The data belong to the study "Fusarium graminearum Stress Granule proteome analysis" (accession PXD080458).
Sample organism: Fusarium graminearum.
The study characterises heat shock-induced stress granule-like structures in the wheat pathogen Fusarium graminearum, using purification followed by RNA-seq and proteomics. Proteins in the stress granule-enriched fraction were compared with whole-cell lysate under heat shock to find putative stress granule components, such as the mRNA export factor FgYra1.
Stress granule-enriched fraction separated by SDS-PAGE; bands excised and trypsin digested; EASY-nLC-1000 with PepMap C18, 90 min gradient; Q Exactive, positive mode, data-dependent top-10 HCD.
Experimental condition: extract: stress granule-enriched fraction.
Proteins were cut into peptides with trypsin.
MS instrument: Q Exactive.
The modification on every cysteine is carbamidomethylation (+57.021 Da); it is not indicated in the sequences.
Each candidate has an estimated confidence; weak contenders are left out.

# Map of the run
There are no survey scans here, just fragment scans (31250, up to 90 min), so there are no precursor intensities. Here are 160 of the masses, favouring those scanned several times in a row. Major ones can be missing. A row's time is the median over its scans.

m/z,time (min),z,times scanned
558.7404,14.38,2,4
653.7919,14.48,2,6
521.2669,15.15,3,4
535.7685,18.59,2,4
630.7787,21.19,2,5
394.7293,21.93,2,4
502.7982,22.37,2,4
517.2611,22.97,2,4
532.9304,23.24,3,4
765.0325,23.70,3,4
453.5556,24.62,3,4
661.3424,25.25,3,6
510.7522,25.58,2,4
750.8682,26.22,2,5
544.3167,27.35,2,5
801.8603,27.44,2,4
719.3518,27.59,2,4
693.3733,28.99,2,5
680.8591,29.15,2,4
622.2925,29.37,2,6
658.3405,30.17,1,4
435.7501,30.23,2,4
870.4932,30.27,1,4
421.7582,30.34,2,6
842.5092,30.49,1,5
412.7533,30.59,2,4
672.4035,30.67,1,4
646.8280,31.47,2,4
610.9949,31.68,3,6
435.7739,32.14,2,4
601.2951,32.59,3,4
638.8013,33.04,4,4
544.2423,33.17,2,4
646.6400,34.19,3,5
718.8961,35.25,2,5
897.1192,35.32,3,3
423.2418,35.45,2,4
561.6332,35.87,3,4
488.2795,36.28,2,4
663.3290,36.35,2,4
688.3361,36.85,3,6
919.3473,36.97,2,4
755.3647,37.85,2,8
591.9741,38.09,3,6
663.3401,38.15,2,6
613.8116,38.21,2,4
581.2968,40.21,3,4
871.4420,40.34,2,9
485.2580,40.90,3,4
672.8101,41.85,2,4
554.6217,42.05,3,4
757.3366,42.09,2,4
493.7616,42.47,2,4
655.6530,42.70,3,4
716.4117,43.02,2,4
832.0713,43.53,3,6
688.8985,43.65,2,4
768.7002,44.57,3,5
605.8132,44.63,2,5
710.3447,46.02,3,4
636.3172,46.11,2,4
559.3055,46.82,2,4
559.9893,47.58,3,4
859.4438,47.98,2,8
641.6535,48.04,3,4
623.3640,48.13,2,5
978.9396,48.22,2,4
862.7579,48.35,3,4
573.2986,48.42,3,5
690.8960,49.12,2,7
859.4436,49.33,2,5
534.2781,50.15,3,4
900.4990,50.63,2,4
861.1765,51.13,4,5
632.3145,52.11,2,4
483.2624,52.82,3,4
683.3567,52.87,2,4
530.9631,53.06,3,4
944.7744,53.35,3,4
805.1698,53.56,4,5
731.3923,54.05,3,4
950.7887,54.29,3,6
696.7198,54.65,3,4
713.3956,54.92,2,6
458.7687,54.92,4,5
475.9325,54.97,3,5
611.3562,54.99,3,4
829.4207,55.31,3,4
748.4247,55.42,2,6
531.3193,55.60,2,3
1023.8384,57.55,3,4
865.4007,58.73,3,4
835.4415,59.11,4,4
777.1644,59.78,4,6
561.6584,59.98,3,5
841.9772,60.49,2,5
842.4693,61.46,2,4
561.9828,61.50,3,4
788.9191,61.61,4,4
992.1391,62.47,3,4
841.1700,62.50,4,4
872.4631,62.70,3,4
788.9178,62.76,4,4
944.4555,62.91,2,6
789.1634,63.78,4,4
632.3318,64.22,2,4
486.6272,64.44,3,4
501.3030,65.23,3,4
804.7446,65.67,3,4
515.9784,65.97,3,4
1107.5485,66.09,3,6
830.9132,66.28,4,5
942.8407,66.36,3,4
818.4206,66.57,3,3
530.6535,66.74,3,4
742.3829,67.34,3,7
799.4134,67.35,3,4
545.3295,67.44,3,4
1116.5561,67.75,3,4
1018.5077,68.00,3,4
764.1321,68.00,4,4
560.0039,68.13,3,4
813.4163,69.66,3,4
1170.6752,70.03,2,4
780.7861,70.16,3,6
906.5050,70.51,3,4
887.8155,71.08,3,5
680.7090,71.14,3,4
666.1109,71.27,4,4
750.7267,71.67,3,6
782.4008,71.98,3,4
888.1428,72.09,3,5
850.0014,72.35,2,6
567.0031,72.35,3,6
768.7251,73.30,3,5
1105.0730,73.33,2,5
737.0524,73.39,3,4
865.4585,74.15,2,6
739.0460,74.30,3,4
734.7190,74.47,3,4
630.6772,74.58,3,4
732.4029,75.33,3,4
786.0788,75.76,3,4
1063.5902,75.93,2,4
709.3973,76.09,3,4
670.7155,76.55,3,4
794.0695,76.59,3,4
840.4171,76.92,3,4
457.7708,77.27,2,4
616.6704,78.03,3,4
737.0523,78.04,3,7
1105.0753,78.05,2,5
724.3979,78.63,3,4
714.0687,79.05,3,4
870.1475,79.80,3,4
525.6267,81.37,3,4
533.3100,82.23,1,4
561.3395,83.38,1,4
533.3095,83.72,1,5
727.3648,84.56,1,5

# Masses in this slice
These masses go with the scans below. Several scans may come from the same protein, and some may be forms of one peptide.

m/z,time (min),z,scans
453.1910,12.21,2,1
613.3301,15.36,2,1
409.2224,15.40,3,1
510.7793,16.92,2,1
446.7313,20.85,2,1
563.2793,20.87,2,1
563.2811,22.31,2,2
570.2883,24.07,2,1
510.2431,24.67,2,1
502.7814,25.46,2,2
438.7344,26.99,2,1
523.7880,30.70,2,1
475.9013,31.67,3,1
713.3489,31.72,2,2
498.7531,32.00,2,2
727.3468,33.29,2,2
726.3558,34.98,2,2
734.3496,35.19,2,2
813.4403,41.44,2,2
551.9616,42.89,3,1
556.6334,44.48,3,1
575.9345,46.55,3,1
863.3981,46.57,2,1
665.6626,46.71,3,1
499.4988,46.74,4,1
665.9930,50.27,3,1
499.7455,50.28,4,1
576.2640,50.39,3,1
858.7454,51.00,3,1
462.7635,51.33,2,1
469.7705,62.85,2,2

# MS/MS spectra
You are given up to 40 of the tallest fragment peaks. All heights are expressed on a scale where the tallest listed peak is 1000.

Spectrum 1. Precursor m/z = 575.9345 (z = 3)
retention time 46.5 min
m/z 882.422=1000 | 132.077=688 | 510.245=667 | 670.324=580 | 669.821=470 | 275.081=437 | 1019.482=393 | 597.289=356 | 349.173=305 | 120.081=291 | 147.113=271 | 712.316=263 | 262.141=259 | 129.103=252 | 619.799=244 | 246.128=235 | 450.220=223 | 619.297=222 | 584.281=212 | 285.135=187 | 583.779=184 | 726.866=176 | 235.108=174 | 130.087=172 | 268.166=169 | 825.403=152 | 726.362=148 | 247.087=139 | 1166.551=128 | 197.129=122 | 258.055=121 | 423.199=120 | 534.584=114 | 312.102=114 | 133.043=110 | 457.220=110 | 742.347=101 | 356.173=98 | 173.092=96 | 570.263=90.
Fragment assignments: immonium F 120.081, y1-H2O 129.103, y1-NH3 130.087, immonium C(cam) 133.043, y1 147.113, int(TA) 173.092, a2 247.087, b2-NH3 258.055, y2 262.141, b2 275.081, int(FH) 285.135, y3 349.173, int(AFH) 356.173, int(HGLD) 423.199, y4 450.220, int(TAFH) 457.220, y9(2+) 510.245, parent-NH3(3+) 570.263, y10(2+) 583.779, y10(2+) 13C 584.281, y5 597.289, y11(2+) 619.297, y11(2+) 13C 619.799, y12(2+) 669.821, y12(2+) 13C 670.324, y6 712.316, y13(2+) 726.362, y13(2+) 13C 726.866, y7 825.403, y8 882.422, y9 1019.482, y10 1166.551
Likeliest peptide: NCLTAFHGLDFTSDK (99%)
Protein: Small ribosomal subunit protein eS1 (RPS1, A0A2H3HJP7, Gibberella zeae)

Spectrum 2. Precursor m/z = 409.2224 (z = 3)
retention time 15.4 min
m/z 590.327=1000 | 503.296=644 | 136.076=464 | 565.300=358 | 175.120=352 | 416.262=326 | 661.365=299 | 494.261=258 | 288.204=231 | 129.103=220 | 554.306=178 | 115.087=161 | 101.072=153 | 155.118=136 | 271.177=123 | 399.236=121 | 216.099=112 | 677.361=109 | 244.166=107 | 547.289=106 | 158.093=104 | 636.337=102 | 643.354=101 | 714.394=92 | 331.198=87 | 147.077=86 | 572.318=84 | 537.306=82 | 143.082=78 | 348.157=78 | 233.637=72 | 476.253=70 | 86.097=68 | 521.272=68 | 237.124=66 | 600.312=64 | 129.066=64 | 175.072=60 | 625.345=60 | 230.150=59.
Fragment assignments: immonium L/I 86.097, immonium Q 101.072, int(AA-CO) 115.087, immonium Y 136.076, int(AA) 143.082, int(SS-CO) 147.077, y1-NH3 158.093, int(SS) 175.072, y1 175.120, int(SQ) 216.099, b2 230.150, y2-NH3 271.177, y2 288.204, b3 331.198, y3-NH3 399.236, y3 416.262, b4-H2O 476.253, b4 494.261, y4 503.296, a5 537.306, b5-H2O 547.289, b5 565.300, y5-H2O 572.318, y5 590.327, b6 636.337, y6-H2O 643.354, y6 661.365, y7-H2O 714.394
Likeliest peptide: KTTYAASSQIR (99%)
Protein: Small ribosomal subunit protein eS1 (RPS1, A0A2H3HJP7, Gibberella zeae)

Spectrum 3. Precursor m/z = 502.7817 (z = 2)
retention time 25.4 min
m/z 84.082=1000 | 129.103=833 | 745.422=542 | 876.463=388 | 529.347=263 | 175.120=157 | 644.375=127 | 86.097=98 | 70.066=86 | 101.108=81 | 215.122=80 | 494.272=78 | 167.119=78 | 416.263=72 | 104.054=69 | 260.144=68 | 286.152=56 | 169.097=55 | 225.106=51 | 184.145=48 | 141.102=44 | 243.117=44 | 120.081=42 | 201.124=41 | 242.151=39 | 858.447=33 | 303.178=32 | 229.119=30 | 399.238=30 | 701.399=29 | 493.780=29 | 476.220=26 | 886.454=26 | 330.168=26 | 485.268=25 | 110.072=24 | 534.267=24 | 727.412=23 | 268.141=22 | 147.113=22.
Fragment assignments: immonium K-NH3 84.082, immonium L/I 86.097, a1 101.108, immonium M 104.054, y1 175.120, int(DI-CO) 201.124, int(DI) 229.119, int(IQ) 242.151, b2-NH3 243.117, b2 260.144, y2-NH3 286.152, y2 303.178, int(TDI) 330.168, y3-NH3 399.238, y3 416.263, b4 476.220, parent-H2O(2+) 493.780, parent-NH3(2+) 494.272, y4 529.347, y5 644.375, y6-H2O 727.412, y6 745.422, y7-H2O 858.447, y7 876.463
Likeliest peptide: KMTDIIQR (99%)
Protein: Small ribosomal subunit protein eS1 (RPS1, A0A2H3HJP7, Gibberella zeae)

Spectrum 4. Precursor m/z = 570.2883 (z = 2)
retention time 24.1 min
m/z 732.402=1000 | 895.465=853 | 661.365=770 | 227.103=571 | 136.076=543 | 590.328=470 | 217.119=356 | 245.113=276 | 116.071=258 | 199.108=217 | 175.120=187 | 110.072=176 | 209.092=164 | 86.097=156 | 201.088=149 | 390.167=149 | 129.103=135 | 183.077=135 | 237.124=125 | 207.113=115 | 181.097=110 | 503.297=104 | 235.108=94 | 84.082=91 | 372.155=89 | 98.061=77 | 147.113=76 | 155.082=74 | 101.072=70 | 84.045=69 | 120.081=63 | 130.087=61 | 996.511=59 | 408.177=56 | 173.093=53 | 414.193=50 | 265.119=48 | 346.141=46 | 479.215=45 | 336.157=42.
Relative to scan 2, the neutral mass is about 86.08 Da lighter. Recurring here: scan 2's y1, y4, y5 and y6. Moved by the same mass: that scan's b3 to 245.113 (b2 here), b4 to 408.177 (b3 here), b5 to 479.215 (b4 here).
Fragment assignments: immonium Q-NH3 84.045, immonium L/I 86.097, immonium Q 101.072, a1 116.071, immonium Y 136.076, y1 175.120, int(YA-CO) 207.113, a2 217.119, b2-H2O 227.103, int(YA) 235.108, int(TY-CO) 237.124, b2 245.113, int(TY) 265.119, int(TYA) 336.157, b3-H2O 390.167, b3 408.177, b4 479.215, y4 503.297, y5 590.328, y6 661.365, y7 732.402, y8 895.465, y9 996.511
Likeliest peptide: [+42.0106]-TTYAASSQIR (90%)
Protein: Small ribosomal subunit protein eS1 (RPS1, A0A2H3HJP7, Gibberella zeae)

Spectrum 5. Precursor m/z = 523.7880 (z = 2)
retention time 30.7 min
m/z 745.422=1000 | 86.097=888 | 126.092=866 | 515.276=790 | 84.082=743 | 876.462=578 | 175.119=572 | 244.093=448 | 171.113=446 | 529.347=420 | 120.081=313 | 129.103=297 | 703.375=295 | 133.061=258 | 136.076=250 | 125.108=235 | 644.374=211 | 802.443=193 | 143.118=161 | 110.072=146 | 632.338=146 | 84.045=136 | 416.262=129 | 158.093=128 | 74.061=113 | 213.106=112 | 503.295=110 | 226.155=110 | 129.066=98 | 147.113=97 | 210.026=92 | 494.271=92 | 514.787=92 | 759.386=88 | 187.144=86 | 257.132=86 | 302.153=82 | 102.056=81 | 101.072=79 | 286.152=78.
Compared with scan 3, the neutral mass is about 42.01 Da heavier. The peaks in common include scan 3's y1, y3, y4, y5, y6 and y7. Shifted by that mass: scan 3's b2 to 302.153.
Fragment assignments: immonium T 74.061, immonium Q-NH3 84.045, immonium K-NH3 84.082, immonium L/I 86.097, immonium Q 101.072, a1 143.118, y1-NH3 158.093, b1 171.113, y1 175.119, y2-NH3 286.152, b2 302.153, y3 416.262, parent-H2O(2+) 514.787, parent-NH3(2+) 515.276, y4 529.347, y5 644.374, y6 745.422, y7 876.462
Likeliest peptide: [+42.0106]-KMTDIIQR (90%)
Protein: Small ribosomal subunit protein eS1 (RPS1, A0A2H3HJP7, Gibberella zeae)

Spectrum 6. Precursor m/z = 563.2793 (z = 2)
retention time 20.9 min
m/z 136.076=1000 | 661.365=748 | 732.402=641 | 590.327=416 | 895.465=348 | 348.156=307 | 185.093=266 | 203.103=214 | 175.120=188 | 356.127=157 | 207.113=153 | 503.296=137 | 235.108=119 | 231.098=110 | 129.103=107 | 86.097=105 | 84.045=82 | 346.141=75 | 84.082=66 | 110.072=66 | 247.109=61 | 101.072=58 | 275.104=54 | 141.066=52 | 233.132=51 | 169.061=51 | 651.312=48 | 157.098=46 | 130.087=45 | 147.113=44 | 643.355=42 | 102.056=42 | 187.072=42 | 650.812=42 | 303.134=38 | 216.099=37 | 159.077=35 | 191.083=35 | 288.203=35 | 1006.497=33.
Compared with scan 4, this peptide measures about 14.02 Da lighter. The peaks in common include scan 4's y1, y4, y5, y6, y7 and y8. Shifted by that mass: that scan's b2 to 231.098.
Fragment assignments: immonium Q-NH3 84.045, immonium L/I 86.097, immonium Q 101.072, immonium Y 136.076, int(AS-H2O) 141.066, int(AS) 159.077, y1 175.120, a2 203.103, int(YA-CO) 207.113, int(SQ) 216.099, b2 231.098, int(YA) 235.108, y2 288.203, y4 503.296, y5 590.327, y6-H2O 643.355, y6 661.365, y7 732.402, y8 895.465, y9-H2O 1006.497
Likeliest peptide: TT[+27.9949]YAASSQIR (75%); else T[+27.9949]TYAASSQIR (10%); else other (15%)
Protein: Small ribosomal subunit protein eS1 (RPS1, A0A2H3HJP7, Gibberella zeae)

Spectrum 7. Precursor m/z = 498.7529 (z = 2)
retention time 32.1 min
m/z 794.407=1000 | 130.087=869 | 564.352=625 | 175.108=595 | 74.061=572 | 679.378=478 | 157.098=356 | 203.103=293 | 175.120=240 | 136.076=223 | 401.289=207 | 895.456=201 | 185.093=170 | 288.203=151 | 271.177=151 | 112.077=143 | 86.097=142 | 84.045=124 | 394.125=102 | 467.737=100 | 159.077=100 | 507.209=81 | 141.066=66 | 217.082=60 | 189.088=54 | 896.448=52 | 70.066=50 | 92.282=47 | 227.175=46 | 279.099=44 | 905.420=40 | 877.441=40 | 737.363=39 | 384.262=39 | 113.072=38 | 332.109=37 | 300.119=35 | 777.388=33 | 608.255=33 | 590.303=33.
Fragment assignments: a1 74.061, immonium L/I 86.097, immonium Y 136.076, a2 175.108, y1 175.120, b2-H2O 185.093, int(TD-CO) 189.088, b2 203.103, int(TD) 217.082, int(LI) 227.175, y2-NH3 271.177, int(DY) 279.099, y2 288.203, b3-H2O 300.119, int(TDD) 332.109, y3-NH3 384.262, int(DDY) 394.125, y3 401.289, int(DDYL) 507.209, y4 564.352, y5 679.378, y6-NH3 777.388, y6 794.407, y7-H2O 877.441, y7 895.456
Likeliest peptide: TTDDYLIR (99%)
Protein: Small ribosomal subunit protein eS1 (RPS1, A0A2H3HJP7, Gibberella zeae)

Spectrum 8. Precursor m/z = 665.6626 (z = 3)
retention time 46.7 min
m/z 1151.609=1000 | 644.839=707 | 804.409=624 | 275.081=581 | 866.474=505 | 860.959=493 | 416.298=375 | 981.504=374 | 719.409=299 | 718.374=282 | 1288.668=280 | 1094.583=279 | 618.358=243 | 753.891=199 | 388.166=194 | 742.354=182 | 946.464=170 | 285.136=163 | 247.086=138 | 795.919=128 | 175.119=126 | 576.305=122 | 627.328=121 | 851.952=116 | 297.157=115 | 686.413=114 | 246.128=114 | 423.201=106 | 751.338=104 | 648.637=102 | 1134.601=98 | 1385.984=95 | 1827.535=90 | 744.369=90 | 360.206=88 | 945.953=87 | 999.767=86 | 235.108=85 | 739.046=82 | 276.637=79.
Against scan 1, this peptide measures about 269.18 Da heavier. Shared peaks include scan 1's b2. Shifted by that mass: scan 1's y1 to 416.298 (y3 here), y3 to 618.358 (y5 here), y4 to 719.409 (y6 here), y5 to 866.474 (y7 here), y6 to 981.504 (y8 here).
Fragment assignments: y1 175.119, a2 247.086, b2 275.081, int(FH) 285.136, y6(2+) 360.206, b3 388.166, y3 416.298, int(HGLD) 423.201, y10(2+) 576.305, y5 618.358, y11(2+) 644.839, y12(2+) 718.374, y6 719.409, y13(2+) 753.891, y14(2+) 804.409, y15-H2O(2+) 851.952, y15(2+) 860.959, y7 866.474, y8 981.504, y9 1094.583, y10 1151.609, y11 1288.668
Likeliest peptide: NCLTAFHGLDFTSDKLR (99%)
Protein: Small ribosomal subunit protein eS1 (RPS1, A0A2H3HJP7, Gibberella zeae)

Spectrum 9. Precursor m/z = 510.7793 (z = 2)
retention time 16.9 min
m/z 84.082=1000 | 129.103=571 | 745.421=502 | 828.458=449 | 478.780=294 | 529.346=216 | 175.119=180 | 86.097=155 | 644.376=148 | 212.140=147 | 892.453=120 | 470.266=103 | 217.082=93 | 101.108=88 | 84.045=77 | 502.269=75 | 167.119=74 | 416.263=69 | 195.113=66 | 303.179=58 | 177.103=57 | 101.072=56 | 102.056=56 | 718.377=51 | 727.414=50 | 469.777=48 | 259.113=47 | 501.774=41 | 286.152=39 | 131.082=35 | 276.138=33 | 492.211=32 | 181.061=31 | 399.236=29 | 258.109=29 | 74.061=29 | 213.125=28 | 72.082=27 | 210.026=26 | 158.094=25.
Against scan 3, this peptide measures about 16.00 Da heavier. Recurring here: that scan's y1, y2, y3, y4, y5 and y6. Shifted by that mass: that scan's b2 to 276.138, b4 to 492.211, y7 to 892.453.
Fragment assignments: immonium T 74.061, immonium Q-NH3 84.045, immonium K-NH3 84.082, immonium L/I 86.097, immonium Q 101.072, a1 101.108, y1-NH3 158.094, y1 175.119, b2-CH4SO 212.140, b2-NH3 259.113, b2 276.138, y2-NH3 286.152, y2 303.179, y3-NH3 399.236, y3 416.263, parent-CH4SO(2+) 478.780, b4 492.211, parent-H2O(2+) 501.774, parent-NH3(2+) 502.269, y4 529.346, y5 644.376, b6 718.377, y6-H2O 727.414, y6 745.421, y7-CH4SO 828.458, y7 892.453
Likeliest peptide: KM[+15.9949]TDIIQR (99%)
Protein: Small ribosomal subunit protein eS1 (RPS1, A0A2H3HJP7, Gibberella zeae)

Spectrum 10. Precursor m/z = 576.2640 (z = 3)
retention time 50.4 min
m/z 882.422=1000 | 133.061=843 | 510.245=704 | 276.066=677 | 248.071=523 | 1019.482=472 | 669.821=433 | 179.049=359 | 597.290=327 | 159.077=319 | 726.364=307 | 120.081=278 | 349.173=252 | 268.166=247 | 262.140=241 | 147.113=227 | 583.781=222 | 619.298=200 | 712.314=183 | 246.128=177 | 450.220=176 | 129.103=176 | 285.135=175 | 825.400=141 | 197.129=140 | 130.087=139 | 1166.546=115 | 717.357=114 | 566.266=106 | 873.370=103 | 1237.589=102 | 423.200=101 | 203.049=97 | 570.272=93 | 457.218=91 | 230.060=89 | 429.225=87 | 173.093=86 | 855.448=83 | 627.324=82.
Compared with scan 1, the neutral mass is about 0.99 Da heavier. Shared peaks include that scan's y8, y9, y9(2+), y10, y10(2+), y11(2+), y12(2+) and y13(2+). Moved by the same mass: scan 1's b2 to 276.066.
Fragment assignments: immonium F 120.081, y1-H2O 129.103, y1-NH3 130.087, y1 147.113, int(TA) 173.093, a2 248.071, y2 262.140, b2 276.066, int(FH) 285.135, y3 349.173, int(HGLD) 423.200, y4 450.220, int(TAFH) 457.218, y9(2+) 510.245, y10(2+) 583.781, y5 597.290, y11(2+) 619.298, y12(2+) 669.821, y6 712.314, y13-H2O(2+) 717.357, y13(2+) 726.364, y7 825.400, y8 882.422, y9 1019.482, y10 1166.546, y11 1237.589
Likeliest peptide: N[+0.9840]CLTAFHGLDFTSDK (90%)
Protein: Small ribosomal subunit protein eS1 (RPS1, A0A2H3HJP7, Gibberella zeae)

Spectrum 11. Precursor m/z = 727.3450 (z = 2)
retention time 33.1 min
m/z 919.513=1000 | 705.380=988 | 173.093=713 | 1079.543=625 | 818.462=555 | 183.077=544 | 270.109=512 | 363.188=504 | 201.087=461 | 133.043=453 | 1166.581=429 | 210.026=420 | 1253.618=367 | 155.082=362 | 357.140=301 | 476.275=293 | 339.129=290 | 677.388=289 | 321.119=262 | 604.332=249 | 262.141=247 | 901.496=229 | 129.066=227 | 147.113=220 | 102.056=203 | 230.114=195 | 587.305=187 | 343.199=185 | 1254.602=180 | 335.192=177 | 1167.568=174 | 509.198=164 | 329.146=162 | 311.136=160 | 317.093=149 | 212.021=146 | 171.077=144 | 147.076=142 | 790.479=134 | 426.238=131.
Fragment assignments: a1 102.056, immonium C(cam) 133.043, y1 147.113, a2 173.093, b2-H2O 183.077, b2 201.087, int(TQ) 230.114, y2 262.141, b3-H2O 270.109, int(LTQ) 343.199, b4-H2O 357.140, y3 363.188, y4 476.275, y5-NH3 587.305, y5 604.332, y6 705.380, y7 818.462, y8-H2O 901.496, y8 919.513, y9 1079.543, y10 1166.581, y11 1253.618
Likeliest peptide: EASSCTLTQLTS[+27.9949]K (90%)
Protein: Small ribosomal subunit protein eS1 (RPS1, A0A2H3HJP7, Gibberella zeae)

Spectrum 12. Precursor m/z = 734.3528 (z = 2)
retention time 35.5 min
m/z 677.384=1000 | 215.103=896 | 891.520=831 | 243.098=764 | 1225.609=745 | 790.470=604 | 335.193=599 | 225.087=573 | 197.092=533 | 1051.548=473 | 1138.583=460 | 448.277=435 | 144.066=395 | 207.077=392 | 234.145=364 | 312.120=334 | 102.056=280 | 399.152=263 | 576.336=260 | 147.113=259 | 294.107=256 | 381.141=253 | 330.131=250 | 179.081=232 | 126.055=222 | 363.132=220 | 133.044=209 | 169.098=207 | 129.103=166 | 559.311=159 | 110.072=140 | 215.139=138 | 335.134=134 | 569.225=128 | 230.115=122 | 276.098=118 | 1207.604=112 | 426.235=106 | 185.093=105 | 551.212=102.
Fragment assignments: immonium E 102.056, y1-H2O 129.103, immonium C(cam) 133.044, a1 144.066, y1 147.113, a2 215.103, int(TL) 215.139, b2-H2O 225.087, int(TQ) 230.115, y2 234.145, b2 243.098, b3-H2O 312.120, b3 330.131, y3 335.193, b4-H2O 399.152, y4 448.277, y5-NH3 559.311, y5 576.336, y6 677.384, y7 790.470, y8 891.520, y9 1051.548, y10 1138.583, y11-H2O 1207.604, y11 1225.609
Likeliest peptide: [+42.0106]-EASSCTLTQLTSK (75%); else other (25%)
Protein: Small ribosomal subunit protein eS1 (RPS1, A0A2H3HJP7, Gibberella zeae), if the peptide is right

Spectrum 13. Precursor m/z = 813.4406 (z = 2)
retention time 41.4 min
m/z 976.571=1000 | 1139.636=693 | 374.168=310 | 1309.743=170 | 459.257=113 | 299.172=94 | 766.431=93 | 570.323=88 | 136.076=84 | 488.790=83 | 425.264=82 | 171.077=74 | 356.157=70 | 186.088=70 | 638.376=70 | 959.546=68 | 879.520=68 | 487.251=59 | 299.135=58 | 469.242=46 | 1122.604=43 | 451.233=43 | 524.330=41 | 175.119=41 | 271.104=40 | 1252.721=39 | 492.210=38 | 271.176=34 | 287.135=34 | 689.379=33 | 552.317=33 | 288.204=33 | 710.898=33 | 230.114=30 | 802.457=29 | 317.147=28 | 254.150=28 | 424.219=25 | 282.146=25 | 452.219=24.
Fragment assignments: immonium Y 136.076, b2-H2O 171.077, y1 175.119, int(QG) 186.088, int(TQ) 230.114, y2-NH3 271.176, int(TQG) 287.135, y2 288.204, b3-H2O 299.135, int(QGI) 299.172, b3 317.147, b4-H2O 356.157, b4 374.168, y3 425.264, a5 459.257, b5-H2O 469.242, b5 487.251, y8(2+) 488.790, y4 524.330, int(PLQNV) 552.317, y9(2+) 570.323, y5 638.376, int(PLQNVH) 689.379, y12-NH3(2+) 710.898, y6 766.431, y7 879.520, y8-NH3 959.546, y8 976.571, y9-NH3 1122.604, y9 1139.636, y10 1252.721, y11 1309.743
Likeliest peptide: STQGIYPLQNVHIR (99%)
Protein: Small ribosomal subunit protein eS1 (RPS1, A0A2H3HJP7, Gibberella zeae)

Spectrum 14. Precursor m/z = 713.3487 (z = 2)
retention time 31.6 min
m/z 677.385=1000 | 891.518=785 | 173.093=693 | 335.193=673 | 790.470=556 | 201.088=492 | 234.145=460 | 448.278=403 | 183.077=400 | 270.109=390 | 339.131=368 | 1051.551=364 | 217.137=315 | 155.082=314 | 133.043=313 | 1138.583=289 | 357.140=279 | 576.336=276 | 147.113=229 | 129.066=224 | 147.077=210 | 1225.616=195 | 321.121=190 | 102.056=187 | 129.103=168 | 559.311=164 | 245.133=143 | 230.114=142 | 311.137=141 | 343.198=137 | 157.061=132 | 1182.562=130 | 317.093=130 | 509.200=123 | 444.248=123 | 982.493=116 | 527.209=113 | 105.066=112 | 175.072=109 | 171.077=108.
Compared with scan 11, the neutral mass is about 27.99 Da lighter. Shared peaks include that scan's b2 and y1. Shifted by that mass: that scan's y2 to 234.145, y3 to 335.193, y4 to 448.278, y5 to 576.336, y6 to 677.385.
Fragment assignments: a1 102.056, y1-H2O 129.103, immonium C(cam) 133.043, int(SS-CO) 147.077, y1 147.113, int(SS-H2O) 157.061, a2 173.093, int(SS) 175.072, b2-H2O 183.077, b2 201.088, int(TQ) 230.114, y2 234.145, b3-H2O 270.109, y3 335.193, int(LTQ) 343.198, b4-H2O 357.140, int(TLTQ) 444.248, y4 448.278, y5-NH3 559.311, y5 576.336, y6 677.385, y7 790.470, y8 891.518, y9 1051.551, y10 1138.583, y11 1225.616
Likeliest peptide: EASSCTLTQLTSK (99%)
Protein: Small ribosomal subunit protein eS1 (RPS1, A0A2H3HJP7, Gibberella zeae)

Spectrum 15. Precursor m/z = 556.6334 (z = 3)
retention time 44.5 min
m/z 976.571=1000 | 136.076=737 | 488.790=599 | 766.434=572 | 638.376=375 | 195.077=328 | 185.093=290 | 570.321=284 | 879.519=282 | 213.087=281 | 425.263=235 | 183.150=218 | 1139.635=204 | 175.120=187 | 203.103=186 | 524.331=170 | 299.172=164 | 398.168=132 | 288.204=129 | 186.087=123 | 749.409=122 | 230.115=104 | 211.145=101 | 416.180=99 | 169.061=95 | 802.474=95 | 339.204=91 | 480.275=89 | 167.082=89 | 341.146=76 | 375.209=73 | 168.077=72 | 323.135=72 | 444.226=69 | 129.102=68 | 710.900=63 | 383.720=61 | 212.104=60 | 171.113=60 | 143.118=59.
Compared with scan 13, this peptide measures about 42.01 Da heavier. The peaks in common include scan 13's y4, y5, y6, y7, y8, y8(2+), y9 and y9(2+). Moved by the same mass: that scan's b4 to 416.180.
Fragment assignments: immonium Y 136.076, int(GI-CO) 143.118, int(GI) 171.113, y1 175.120, int(PL-CO) 183.150, int(QG) 186.087, a2 203.103, int(PL) 211.145, int(TQ-H2O) 212.104, b2-H2O 213.087, int(TQ) 230.115, y2 288.204, int(QGI) 299.172, int(PLQ) 339.204, b3-H2O 341.146, y6-NH3(2+) 375.209, y6(2+) 383.720, b4-H2O 398.168, b4 416.180, y3 425.263, y8-NH3(2+) 480.275, y8(2+) 488.790, y4 524.331, y9(2+) 570.321, y5 638.376, y6-NH3 749.409, y6 766.434, y7 879.519, y8 976.571, y9 1139.635
Likeliest peptide: [+42.0106]-STQGIYPLQNVHIR (90%)
Protein: Small ribosomal subunit protein eS1 (RPS1, A0A2H3HJP7, Gibberella zeae)

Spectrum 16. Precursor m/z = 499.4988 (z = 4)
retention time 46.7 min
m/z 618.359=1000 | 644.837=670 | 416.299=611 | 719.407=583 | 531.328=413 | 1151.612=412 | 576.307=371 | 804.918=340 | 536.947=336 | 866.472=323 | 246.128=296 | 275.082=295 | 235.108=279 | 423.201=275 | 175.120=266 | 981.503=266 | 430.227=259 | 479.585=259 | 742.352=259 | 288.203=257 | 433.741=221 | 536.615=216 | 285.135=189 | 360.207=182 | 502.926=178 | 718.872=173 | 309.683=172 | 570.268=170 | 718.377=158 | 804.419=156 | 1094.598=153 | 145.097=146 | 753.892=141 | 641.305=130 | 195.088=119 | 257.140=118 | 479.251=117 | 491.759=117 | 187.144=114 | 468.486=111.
Same neutral mass as scan 8, at another charge and at about the same time. The peaks in common include that scan's y7, y8, y10, y10(2+), y11(2+), y12(2+), y13(2+) and y14(2+).
Fragment assignments: y1 175.120, int(HG) 195.088, int(FH-CO) 257.140, b2 275.082, int(FH) 285.135, y2 288.203, y5(2+) 309.683, y6(2+) 360.207, y3 416.299, int(HGLD) 423.201, y11(3+) 430.227, y7(2+) 433.741, y12(3+) 479.251, y13(3+) 502.926, y4 531.328, y14(3+) 536.615, y14(3+) 13C 536.947, y10(2+) 576.307, y5 618.359, y11(2+) 644.837, y12(2+) 718.377, y12(2+) 13C 718.872, y6 719.407, y13(2+) 753.892, y14(2+) 804.419, y7 866.472, y8 981.503, y10 1151.612
Likeliest peptide: NCLTAFHGLDFTSDKLR (99%)
Protein: Small ribosomal subunit protein eS1 (RPS1, A0A2H3HJP7, Gibberella zeae)

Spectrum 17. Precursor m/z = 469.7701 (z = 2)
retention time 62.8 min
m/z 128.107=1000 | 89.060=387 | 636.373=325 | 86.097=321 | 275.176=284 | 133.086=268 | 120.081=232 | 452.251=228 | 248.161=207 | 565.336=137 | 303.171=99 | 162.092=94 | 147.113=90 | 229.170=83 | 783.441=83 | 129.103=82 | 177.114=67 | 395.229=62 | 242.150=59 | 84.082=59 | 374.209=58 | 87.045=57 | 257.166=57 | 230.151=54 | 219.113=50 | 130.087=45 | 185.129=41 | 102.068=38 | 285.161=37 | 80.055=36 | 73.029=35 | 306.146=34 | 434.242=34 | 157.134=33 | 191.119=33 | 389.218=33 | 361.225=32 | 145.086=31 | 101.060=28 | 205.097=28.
Fragment assignments: immonium K-NH3 84.082, immonium L/I 86.097, immonium F 120.081, a1 128.107, y1-H2O 129.103, y1-NH3 130.087, y1 147.113, int(AI-CO) 157.134, int(AI) 185.129, int(FA-CO) 191.119, int(GF) 205.097, int(FA) 219.113, y2-H2O 230.151, int(AIG) 242.150, y2 248.161, a2 275.176, b2-H2O 285.161, b2 303.171, int(GFT) 306.146, b3 374.209, int(FAIG) 389.218, y3 395.229, y4-H2O 434.242, y4 452.251, y5 565.336, y6 636.373, y7 783.441
Likeliest peptide: [+42.0106]-LFAIGFTK (90%)
Protein: Small ribosomal subunit protein eS1 (RPS1, A0A2H3HJP7, Gibberella zeae)

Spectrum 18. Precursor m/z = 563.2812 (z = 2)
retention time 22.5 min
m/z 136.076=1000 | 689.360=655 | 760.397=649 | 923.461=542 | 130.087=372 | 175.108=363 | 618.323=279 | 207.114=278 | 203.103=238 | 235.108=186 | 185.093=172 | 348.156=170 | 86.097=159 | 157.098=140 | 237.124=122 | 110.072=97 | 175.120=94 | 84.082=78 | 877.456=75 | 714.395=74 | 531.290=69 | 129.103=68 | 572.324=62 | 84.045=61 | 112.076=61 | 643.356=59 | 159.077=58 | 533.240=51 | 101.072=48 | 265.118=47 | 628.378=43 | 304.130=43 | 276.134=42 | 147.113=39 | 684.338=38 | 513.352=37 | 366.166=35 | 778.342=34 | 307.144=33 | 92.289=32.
Fragment assignments: immonium Q-NH3 84.045, immonium L/I 86.097, immonium Q 101.072, immonium Y 136.076, int(AS) 159.077, a2 175.108, y1 175.120, b2-H2O 185.093, b2 203.103, int(YA-CO) 207.114, int(YA) 235.108, int(TY-CO) 237.124, int(TY) 265.118, b3-H2O 348.156, b3 366.166, y4 531.290, y5 618.323, y6 689.360, y7 760.397, y8 923.461
Likeliest peptide: TTYAASS[+27.9949]QIR (85%); else other (15%)
Protein: Small ribosomal subunit protein eS1 (RPS1, A0A2H3HJP7, Gibberella zeae)

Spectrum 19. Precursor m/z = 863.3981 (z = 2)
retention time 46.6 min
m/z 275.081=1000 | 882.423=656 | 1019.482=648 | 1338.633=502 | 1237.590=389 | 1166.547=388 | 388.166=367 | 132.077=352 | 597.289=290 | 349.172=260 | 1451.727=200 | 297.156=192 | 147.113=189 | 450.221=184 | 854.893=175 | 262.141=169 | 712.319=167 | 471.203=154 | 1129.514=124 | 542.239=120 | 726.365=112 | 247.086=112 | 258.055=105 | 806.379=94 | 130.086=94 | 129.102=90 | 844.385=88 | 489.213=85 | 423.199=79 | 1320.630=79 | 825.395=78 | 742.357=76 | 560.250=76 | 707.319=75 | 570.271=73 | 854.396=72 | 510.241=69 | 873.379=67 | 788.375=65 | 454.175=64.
The same neutral mass as scan 1, at another charge and at about the same time. The peaks in common include scan 1's y5, y6, y7, y8, y9, y9(2+), y10 and y13(2+).
Fragment assignments: y1-H2O 129.102, y1-NH3 130.086, y1 147.113, a2 247.086, b2-NH3 258.055, y2 262.141, b2 275.081, y3 349.172, b3 388.166, int(HGLD) 423.199, y4 450.221, b4-H2O 471.203, b4 489.213, y9(2+) 510.241, b5-H2O 542.239, b5 560.250, y5 597.289, b6 707.319, y6 712.319, y13(2+) 726.365, y14(2+) 806.379, y7 825.395, b7 844.385, parent-H2O(2+) 854.396, parent-NH3(2+) 854.893, y8 882.423, y9 1019.482, b10 1129.514, y10 1166.547, y11 1237.590, y12-H2O 1320.630, y12 1338.633, y13 1451.727
Likeliest peptide: NCLTAFHGLDFTSDK (99%)
Protein: Small ribosomal subunit protein eS1 (RPS1, A0A2H3HJP7, Gibberella zeae)

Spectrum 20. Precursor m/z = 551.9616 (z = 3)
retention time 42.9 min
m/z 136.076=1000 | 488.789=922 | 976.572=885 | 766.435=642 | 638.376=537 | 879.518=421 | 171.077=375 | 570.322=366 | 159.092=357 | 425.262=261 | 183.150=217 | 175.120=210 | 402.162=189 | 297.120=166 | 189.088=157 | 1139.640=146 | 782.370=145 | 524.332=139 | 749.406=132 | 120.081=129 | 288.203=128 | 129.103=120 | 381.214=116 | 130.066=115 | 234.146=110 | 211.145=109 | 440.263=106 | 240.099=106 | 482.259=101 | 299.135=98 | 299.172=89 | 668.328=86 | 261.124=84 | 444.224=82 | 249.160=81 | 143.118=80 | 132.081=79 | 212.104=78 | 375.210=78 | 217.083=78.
Relative to scan 13, this peptide measures about 28.00 Da heavier. Shared peaks include scan 13's y4, y5, y6, y7, y8, y8(2+), y9 and y9(2+). Moved by the same mass: scan 13's b4 to 402.162.
Fragment assignments: immonium Y 136.076, y1 175.120, int(PL-CO) 183.150, a2 189.088, int(PL) 211.145, b2 217.083, int(YP) 261.124, y2 288.203, int(QGI) 299.172, y6-NH3(2+) 375.210, b4 402.162, y3 425.262, y7(2+) 440.263, y8(2+) 488.789, y4 524.332, y9(2+) 570.322, y5 638.376, y6-NH3 749.406, y6 766.435, y7 879.518, y8 976.572, y9 1139.640
Likeliest peptide: S[+27.9949]TQGIYPLQNVHIR (50%); else ST[+27.9949]QGIYPLQNVHIR (15%); else [+27.9949]-STQGIYPLQNVHIR (15%); else other (20%)
Protein: Small ribosomal subunit protein eS1 (RPS1, A0A2H3HJP7, Gibberella zeae), if the peptide is right

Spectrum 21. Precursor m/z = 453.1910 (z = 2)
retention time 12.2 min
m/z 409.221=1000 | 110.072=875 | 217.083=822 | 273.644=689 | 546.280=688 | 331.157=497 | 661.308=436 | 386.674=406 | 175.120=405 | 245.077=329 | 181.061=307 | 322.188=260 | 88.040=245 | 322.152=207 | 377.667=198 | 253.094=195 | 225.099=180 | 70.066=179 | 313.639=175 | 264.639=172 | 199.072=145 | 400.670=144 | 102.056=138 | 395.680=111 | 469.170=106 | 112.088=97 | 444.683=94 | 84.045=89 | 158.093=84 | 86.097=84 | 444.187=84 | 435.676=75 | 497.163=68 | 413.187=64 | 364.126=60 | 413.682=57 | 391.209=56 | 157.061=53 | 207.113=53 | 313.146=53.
Fragment assignments: immonium E-H2O 84.045, a1 88.040, immonium E 102.056, immonium H 110.072, immonium R-NH3 112.088, y1-NH3 158.093, y1 175.120, a2 217.083, int(HS) 225.099, b2 245.077, int(DH) 253.094, y4-H2O(2+) 264.639, y4(2+) 273.644, y5-H2O(2+) 322.152, y2 322.188, y5(2+) 331.157, y6-H2O(2+) 386.674, y3-H2O 391.209, y6(2+) 395.680, y3 409.221, parent-H2O(2+) 444.187, parent-NH3(2+) 444.683, a4 469.170, b4 497.163, y4 546.280, y5 661.308
Likeliest peptide: DEDHSFR (99%)
Protein: Small ribosomal subunit protein eS1 (RPS1, A0A2H3HJP7, Gibberella zeae)

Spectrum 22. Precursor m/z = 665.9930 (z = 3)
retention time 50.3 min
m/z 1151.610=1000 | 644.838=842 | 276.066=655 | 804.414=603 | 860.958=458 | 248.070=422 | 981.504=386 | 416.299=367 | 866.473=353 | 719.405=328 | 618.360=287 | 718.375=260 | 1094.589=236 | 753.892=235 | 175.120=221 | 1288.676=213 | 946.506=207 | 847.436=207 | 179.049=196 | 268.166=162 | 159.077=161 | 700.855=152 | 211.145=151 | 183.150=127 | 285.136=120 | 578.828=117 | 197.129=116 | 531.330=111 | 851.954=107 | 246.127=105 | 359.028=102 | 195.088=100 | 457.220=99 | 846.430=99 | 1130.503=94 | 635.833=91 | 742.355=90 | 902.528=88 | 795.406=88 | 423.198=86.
Compared with scan 16, this peptide measures about 0.99 Da heavier. The peaks in common include scan 16's y6, y7, y8, y10, y11(2+), y12(2+), y13(2+) and y14(2+). Shifted by that mass: scan 16's b2 to 276.066.
Fragment assignments: y1 175.120, int(HG) 195.088, a2 248.070, b2 276.066, int(FH) 285.136, y3 416.299, int(HGLD) 423.198, int(TAFH) 457.220, y4 531.330, y5 618.360, y11-H2O(2+) 635.833, y11(2+) 644.838, y12(2+) 718.375, y6 719.405, y13(2+) 753.892, y14-H2O(2+) 795.406, y14(2+) 804.414, y15-H2O(2+) 851.954, y15(2+) 860.958, y7 866.473, y8 981.504, y9 1094.589, b10 1130.503, y10 1151.610, y11 1288.676
Likeliest peptide: N[+0.9840]CLTAFHGLDFTSDKLR (99%)
Protein: Small ribosomal subunit protein eS1 (RPS1, A0A2H3HJP7, Gibberella zeae)

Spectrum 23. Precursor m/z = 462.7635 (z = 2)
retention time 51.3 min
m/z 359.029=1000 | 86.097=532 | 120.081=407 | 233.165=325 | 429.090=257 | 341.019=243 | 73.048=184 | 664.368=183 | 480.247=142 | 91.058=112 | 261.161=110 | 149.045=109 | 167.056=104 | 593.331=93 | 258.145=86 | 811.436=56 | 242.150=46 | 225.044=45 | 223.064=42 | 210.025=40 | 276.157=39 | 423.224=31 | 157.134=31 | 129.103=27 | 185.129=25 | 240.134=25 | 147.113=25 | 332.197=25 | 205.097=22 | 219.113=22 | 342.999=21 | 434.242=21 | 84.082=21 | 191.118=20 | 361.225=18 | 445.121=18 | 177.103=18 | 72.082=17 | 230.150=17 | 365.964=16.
Fragment assignments: immonium K-NH3 84.082, immonium L/I 86.097, immonium F 120.081, y1-H2O 129.103, y1 147.113, int(AI-CO) 157.134, int(GF-CO) 177.103, int(AI) 185.129, int(FA-CO) 191.118, int(GF) 205.097, int(FA) 219.113, a2 233.165, int(AIG) 242.150, y2-H2O 258.145, b2 261.161, y2 276.157, b3 332.197, y3 423.224, y4 480.247, y5 593.331, y6 664.368, y7 811.436
Likeliest peptide: LFAIGFT[+27.9949]K (90%)
Protein: Small ribosomal subunit protein eS1 (RPS1, A0A2H3HJP7, Gibberella zeae)

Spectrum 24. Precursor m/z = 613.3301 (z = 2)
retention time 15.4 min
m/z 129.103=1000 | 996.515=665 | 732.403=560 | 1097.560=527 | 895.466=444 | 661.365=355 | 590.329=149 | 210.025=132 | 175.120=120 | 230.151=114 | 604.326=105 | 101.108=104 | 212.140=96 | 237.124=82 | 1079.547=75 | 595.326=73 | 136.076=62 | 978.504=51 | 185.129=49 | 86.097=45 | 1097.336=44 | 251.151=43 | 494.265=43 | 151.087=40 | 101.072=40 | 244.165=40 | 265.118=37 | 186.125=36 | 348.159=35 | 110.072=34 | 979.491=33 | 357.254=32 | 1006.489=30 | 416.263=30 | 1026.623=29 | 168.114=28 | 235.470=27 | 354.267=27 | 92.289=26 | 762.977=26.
The same neutral mass as scan 2, in a different charge state and at about the same time. Recurring here: that scan's b2, b4, y1, y3, y5 and y6.
Fragment assignments: immonium L/I 86.097, immonium Q 101.072, a1 101.108, immonium Y 136.076, y1 175.120, b2-H2O 212.140, b2 230.151, int(TY-CO) 237.124, int(TY) 265.118, y3 416.263, b4 494.265, y5 590.329, parent-H2O(2+) 604.326, y6 661.365, y7 732.403, y8 895.466, y9-H2O 978.504, y9-NH3 979.491, y9 996.515, y10-H2O 1079.547, y10 1097.560
Likeliest peptide: KTTYAASSQIR (99%)
Protein: Small ribosomal subunit protein eS1 (RPS1, A0A2H3HJP7, Gibberella zeae)

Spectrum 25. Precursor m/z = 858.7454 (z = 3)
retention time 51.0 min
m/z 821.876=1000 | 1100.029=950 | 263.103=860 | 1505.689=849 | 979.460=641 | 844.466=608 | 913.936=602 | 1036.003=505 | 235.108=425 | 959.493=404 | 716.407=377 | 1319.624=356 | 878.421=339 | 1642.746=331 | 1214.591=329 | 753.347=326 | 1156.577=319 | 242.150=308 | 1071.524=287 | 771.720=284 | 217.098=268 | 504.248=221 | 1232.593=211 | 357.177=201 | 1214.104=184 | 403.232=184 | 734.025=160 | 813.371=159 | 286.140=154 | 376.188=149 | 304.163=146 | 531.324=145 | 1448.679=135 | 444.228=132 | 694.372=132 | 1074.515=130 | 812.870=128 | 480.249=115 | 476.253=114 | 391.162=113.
Fragment assignments: a2 235.108, int(LGA) 242.150, b2 263.103, int(DLG) 286.140, y2 304.163, int(DLGA) 357.177, b3 376.188, y3 403.232, a5 476.253, y8(2+) 480.249, b5 504.248, y4 531.324, y6 716.407, y14(2+) 753.347, y15-H2O(2+) 812.870, y15-NH3(2+) 813.371, y15(2+) 821.876, y7 844.466, y16(2+) 878.421, y17(2+) 913.936, y8 959.493, y18(2+) 979.460, y19(2+) 1036.003, y20(2+) 1071.524, y9 1074.515, y21(2+) 1100.029, y22(2+) 1156.577, y11-H2O 1214.591, y11 1232.593, y12 1319.624, y13 1448.679, y14 1505.689, y15 1642.746
Likeliest peptide: FDLGALMALHGESGTDDQGQKVER (99%)
Protein: Small ribosomal subunit protein eS1 (RPS1, A0A2H3HJP7, Gibberella zeae)

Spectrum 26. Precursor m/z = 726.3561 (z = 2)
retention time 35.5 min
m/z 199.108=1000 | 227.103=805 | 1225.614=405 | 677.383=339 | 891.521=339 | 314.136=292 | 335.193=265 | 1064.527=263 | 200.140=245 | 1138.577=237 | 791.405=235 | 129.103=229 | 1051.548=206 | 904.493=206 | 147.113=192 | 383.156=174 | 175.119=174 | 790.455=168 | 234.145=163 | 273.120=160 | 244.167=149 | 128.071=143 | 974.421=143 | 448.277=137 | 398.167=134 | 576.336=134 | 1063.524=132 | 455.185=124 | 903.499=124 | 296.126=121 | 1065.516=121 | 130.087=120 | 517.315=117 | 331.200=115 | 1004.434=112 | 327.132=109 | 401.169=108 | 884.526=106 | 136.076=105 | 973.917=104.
Relative to scan 14, the neutral mass is about 26.01 Da heavier. Recurring here: scan 14's y3, y4, y5, y6, y8, y9, y10 and y11. Moved by the same mass: scan 14's b2 to 227.103.
Fragment assignments: a1 128.071, y1-H2O 129.103, y1-NH3 130.087, y1 147.113, a2 199.108, b2 227.103, y2 234.145, b3-H2O 296.126, b3 314.136, y3 335.193, b4-H2O 383.156, b4 401.169, y4 448.277, y5 576.336, y6 677.383, y8 891.521, b9 1004.434, y9 1051.548, y10 1138.577, y11 1225.614
Likeliest peptide: [+26.0157]-EASSCTLTQLTSK (90%)
Protein: Small ribosomal subunit protein eS1 (RPS1, A0A2H3HJP7, Gibberella zeae)

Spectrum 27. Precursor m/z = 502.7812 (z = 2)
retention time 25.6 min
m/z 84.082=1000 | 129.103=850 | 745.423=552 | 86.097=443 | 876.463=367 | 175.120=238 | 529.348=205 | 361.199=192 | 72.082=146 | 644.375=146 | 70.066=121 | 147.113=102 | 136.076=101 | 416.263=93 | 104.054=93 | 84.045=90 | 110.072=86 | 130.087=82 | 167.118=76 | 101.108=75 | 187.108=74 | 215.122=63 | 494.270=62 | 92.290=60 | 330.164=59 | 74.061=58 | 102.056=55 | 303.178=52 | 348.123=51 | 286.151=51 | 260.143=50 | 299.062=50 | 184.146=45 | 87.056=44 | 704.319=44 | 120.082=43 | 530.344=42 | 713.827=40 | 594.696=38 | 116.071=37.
Same precursor as scan 3 and at about the same time. The peaks in common include that scan's b2, y1, y2, y3, y4, y5, y6 and y7.
Fragment assignments: immonium T 74.061, immonium Q-NH3 84.045, immonium K-NH3 84.082, immonium L/I 86.097, a1 101.108, immonium M 104.054, y1 175.120, b2 260.143, y2-NH3 286.151, y2 303.178, int(TDI) 330.164, int(MTD) 348.123, y3 416.263, parent-NH3(2+) 494.270, y4 529.348, y5 644.375, y6 745.423, y7 876.463
Likeliest peptide: KMTDIIQR (99%)
Protein: Small ribosomal subunit protein eS1 (RPS1, A0A2H3HJP7, Gibberella zeae)

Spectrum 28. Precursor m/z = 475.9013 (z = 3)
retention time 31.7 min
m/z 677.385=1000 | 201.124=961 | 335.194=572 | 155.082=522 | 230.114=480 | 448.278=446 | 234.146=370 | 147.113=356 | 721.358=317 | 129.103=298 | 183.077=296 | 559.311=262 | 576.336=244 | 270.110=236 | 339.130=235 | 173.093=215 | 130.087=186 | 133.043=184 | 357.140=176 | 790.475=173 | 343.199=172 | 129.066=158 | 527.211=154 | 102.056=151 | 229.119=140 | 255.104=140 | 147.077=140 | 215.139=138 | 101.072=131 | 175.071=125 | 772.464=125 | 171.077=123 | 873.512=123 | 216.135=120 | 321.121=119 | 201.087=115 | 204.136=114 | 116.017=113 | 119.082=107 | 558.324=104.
Same neutral mass as scan 14, at another charge and at about the same time. The peaks in common include that scan's b2, y1, y2, y3, y4, y5, y6 and y7.
Fragment assignments: immonium Q 101.072, a1 102.056, y1-H2O 129.103, y1-NH3 130.087, immonium C(cam) 133.043, int(SS-CO) 147.077, y1 147.113, a2 173.093, int(SS) 175.071, b2-H2O 183.077, b2 201.087, int(TL) 215.139, y2-H2O 216.135, int(TQ) 230.114, y2 234.146, b3-H2O 270.110, y3 335.194, int(LTQ) 343.199, b4-H2O 357.140, y4 448.278, y5-H2O 558.324, y5-NH3 559.311, y5 576.336, y6 677.385, y7-H2O 772.464, y7 790.475, y8-H2O 873.512
Likeliest peptide: EASSCTLTQLTSK (99%)
Protein: Small ribosomal subunit protein eS1 (RPS1, A0A2H3HJP7, Gibberella zeae)

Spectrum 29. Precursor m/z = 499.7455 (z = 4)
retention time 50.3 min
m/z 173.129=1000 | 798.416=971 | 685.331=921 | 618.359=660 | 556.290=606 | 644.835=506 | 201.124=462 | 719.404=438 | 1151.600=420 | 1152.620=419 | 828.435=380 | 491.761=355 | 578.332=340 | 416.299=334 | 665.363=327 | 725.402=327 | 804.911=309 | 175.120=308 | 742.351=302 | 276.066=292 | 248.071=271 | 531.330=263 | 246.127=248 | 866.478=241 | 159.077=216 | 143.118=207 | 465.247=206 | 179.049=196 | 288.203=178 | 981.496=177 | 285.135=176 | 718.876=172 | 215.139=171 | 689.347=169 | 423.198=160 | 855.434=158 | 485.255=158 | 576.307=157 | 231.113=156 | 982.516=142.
Same neutral mass as scan 22, at another charge and at about the same time. The peaks in common include that scan's y3, y4, y5, y6, y7, y8, y10 and y11(2+).
Fragment assignments: y1 175.120, a2 248.071, b2 276.066, y2 288.203, y3 416.299, int(HGLD) 423.198, y4 531.330, y10(2+) 576.307, y5 618.359, y11(2+) 644.835, y6 719.404, y7 866.478, y8 981.496, y10 1151.600
Likeliest peptide: N[+0.9840]CLTAFHGLDFTSDKLR (90%)
Protein: Small ribosomal subunit protein eS1 (RPS1, A0A2H3HJP7, Gibberella zeae)

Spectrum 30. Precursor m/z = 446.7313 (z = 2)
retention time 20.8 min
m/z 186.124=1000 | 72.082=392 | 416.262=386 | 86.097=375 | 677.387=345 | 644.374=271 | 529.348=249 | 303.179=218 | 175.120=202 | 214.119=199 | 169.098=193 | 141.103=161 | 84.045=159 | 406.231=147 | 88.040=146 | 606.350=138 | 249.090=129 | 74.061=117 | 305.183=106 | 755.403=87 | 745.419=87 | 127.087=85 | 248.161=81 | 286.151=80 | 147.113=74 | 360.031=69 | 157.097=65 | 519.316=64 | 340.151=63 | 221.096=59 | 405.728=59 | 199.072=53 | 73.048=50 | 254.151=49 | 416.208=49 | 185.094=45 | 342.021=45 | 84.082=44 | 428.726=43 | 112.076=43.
Against scan 9, the neutral mass is about 128.10 Da lighter. Shared peaks include scan 9's y1, y2, y3, y4, y5 and y6.
Fragment assignments: immonium T 74.061, immonium Q-NH3 84.045, immonium L/I 86.097, immonium D 88.040, y1 175.120, b2-CH4SO 185.094, a2 221.096, b2 249.090, y2-NH3 286.151, y2 303.179, y3 416.262, y4 529.348, y5 644.374, y6 745.419
Likeliest peptide: M[+15.9949]TDIIQR (99%)
Protein: Small ribosomal subunit protein eS1 (RPS1, A0A2H3HJP7, Gibberella zeae)
Probably mixed in: NVASLTGTK, charge 2, m/z 445.75; its peaks: y1 147.113, b2 214.119, y2 248.161, y3 305.183, y4 406.231, y5 519.316, y6 606.350, y7 677.387

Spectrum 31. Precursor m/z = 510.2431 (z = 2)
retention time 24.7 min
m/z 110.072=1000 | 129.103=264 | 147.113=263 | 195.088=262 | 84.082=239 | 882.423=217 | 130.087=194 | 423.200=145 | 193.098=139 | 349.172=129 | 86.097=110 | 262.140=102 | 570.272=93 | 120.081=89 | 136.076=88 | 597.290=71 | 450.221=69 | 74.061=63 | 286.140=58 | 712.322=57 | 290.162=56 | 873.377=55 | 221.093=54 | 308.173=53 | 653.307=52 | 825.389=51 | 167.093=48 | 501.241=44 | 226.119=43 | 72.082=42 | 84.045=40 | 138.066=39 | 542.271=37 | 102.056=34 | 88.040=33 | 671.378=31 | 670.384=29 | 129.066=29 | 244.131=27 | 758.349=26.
Compared with scan 19, the neutral mass is about 706.31 Da lighter. The peaks in common include that scan's y1, y2, y3, y4, y5, y6 and y8. Shifted by that mass: that scan's b10 to 423.200 (b4 here).
Fragment assignments: immonium T 74.061, immonium K-NH3 84.082, immonium L/I 86.097, immonium D 88.040, immonium H 110.072, immonium F 120.081, y1-H2O 129.103, y1-NH3 130.087, y1 147.113, a2 167.093, b2 195.088, y2-H2O 244.131, y2 262.140, int(GLD) 286.140, b3-H2O 290.162, b3 308.173, y3 349.172, b4 423.200, y4 450.221, parent-H2O(2+) 501.241, a5 542.271, b5 570.272, y5 597.290, b6-H2O 653.307, y6 712.322, b7 758.349, b8 873.377, y8 882.423
Likeliest peptide: HGLDFTSDK (99%)
Protein: Small ribosomal subunit protein eS1 (RPS1, A0A2H3HJP7, Gibberella zeae)

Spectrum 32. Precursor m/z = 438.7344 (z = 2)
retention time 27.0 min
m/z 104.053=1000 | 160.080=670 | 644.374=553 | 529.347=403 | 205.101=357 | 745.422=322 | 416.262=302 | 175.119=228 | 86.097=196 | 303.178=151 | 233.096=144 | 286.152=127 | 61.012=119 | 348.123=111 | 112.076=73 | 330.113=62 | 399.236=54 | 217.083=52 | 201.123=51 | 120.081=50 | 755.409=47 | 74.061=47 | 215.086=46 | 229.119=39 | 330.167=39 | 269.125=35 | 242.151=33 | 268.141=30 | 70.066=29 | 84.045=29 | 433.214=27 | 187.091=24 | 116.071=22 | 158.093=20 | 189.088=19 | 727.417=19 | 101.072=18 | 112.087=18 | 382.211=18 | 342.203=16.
Compared with scan 30, the neutral mass is about 15.99 Da lighter. Recurring here: that scan's y1, y2, y3, y4, y5 and y6. Shifted by that mass: scan 30's b2 to 233.096.
Fragment assignments: immonium T 74.061, immonium Q-NH3 84.045, immonium L/I 86.097, immonium Q 101.072, immonium M 104.053, immonium R-NH3 112.087, y1-NH3 158.093, y1 175.119, int(TD-CO) 189.088, int(DI-CO) 201.123, a2 205.101, b2-H2O 215.086, int(TD) 217.083, int(DI) 229.119, b2 233.096, int(IQ) 242.151, y2-NH3 286.152, y2 303.178, b3-H2O 330.113, int(TDI) 330.167, int(DII) 342.203, b3 348.123, y3-NH3 399.236, y3 416.262, y4 529.347, y5 644.374, y6-H2O 727.417, y6 745.422
Likeliest peptide: MTDIIQR (99%)
Protein: Small ribosomal subunit protein eS1 (RPS1, A0A2H3HJP7, Gibberella zeae)

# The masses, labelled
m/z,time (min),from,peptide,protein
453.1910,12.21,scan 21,DEDHSFR,RPS1
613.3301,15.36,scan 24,KTTYAASSQIR,RPS1
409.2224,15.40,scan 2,KTTYAASSQIR,RPS1
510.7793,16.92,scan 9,KM[+15.9949]TDIIQR,RPS1
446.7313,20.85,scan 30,M[+15.9949]TDIIQR,RPS1
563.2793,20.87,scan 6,TT[+27.9949]YAASSQIR (site uncertain),RPS1
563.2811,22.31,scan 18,TTYAASS[+27.9949]QIR,RPS1
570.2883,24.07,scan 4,[+42.0106]-TTYAASSQIR,RPS1
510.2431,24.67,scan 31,HGLDFTSDK,RPS1
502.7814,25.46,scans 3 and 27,KMTDIIQR,RPS1
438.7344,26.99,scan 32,MTDIIQR,RPS1
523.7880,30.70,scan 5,[+42.0106]-KMTDIIQR,RPS1
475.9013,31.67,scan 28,EASSCTLTQLTSK,RPS1
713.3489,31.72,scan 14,EASSCTLTQLTSK,RPS1
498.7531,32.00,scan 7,TTDDYLIR,RPS1
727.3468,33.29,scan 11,EASSCTLTQLTS[+27.9949]K,RPS1
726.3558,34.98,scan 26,[+26.0157]-EASSCTLTQLTSK,RPS1
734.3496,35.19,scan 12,[+42.0106]-EASSCTLTQLTSK (uncertain),"RPS1, if the peptide is right"
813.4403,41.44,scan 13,STQGIYPLQNVHIR,RPS1
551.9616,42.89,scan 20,S[+27.9949]TQGIYPLQNVHIR (uncertain),"RPS1, if the peptide is right"
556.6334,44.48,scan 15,[+42.0106]-STQGIYPLQNVHIR,RPS1
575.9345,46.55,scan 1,NCLTAFHGLDFTSDK,RPS1
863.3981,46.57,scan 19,NCLTAFHGLDFTSDK,RPS1
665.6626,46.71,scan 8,NCLTAFHGLDFTSDKLR,RPS1
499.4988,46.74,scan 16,NCLTAFHGLDFTSDKLR,RPS1
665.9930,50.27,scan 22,N[+0.9840]CLTAFHGLDFTSDKLR,RPS1
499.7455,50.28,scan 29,N[+0.9840]CLTAFHGLDFTSDKLR,RPS1
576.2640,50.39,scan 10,N[+0.9840]CLTAFHGLDFTSDK,RPS1
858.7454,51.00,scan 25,FDLGALMALHGESGTDDQGQKVER,RPS1
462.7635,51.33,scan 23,LFAIGFT[+27.9949]K,RPS1
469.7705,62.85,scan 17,[+42.0106]-LFAIGFTK,RPS1

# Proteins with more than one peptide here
- Scans 1, 2, 3, 4, 5, 6, 7, 8, 9, 10, 11, 13, 14, 15, 16, 17, 18, 19, 21, 22, 23, 24, 25, 26, 27, 28, 29, 30, 31 and 32: 13 peptides of Small ribosomal subunit protein eS1 (RPS1, A0A2H3HJP7, Gibberella zeae). These scans cover residues 76-82, 95-111, 129-144, 152-162, 167-187, 200-213 and 223-246 of its 256 residues. Scans 12 and 20 may belong here too.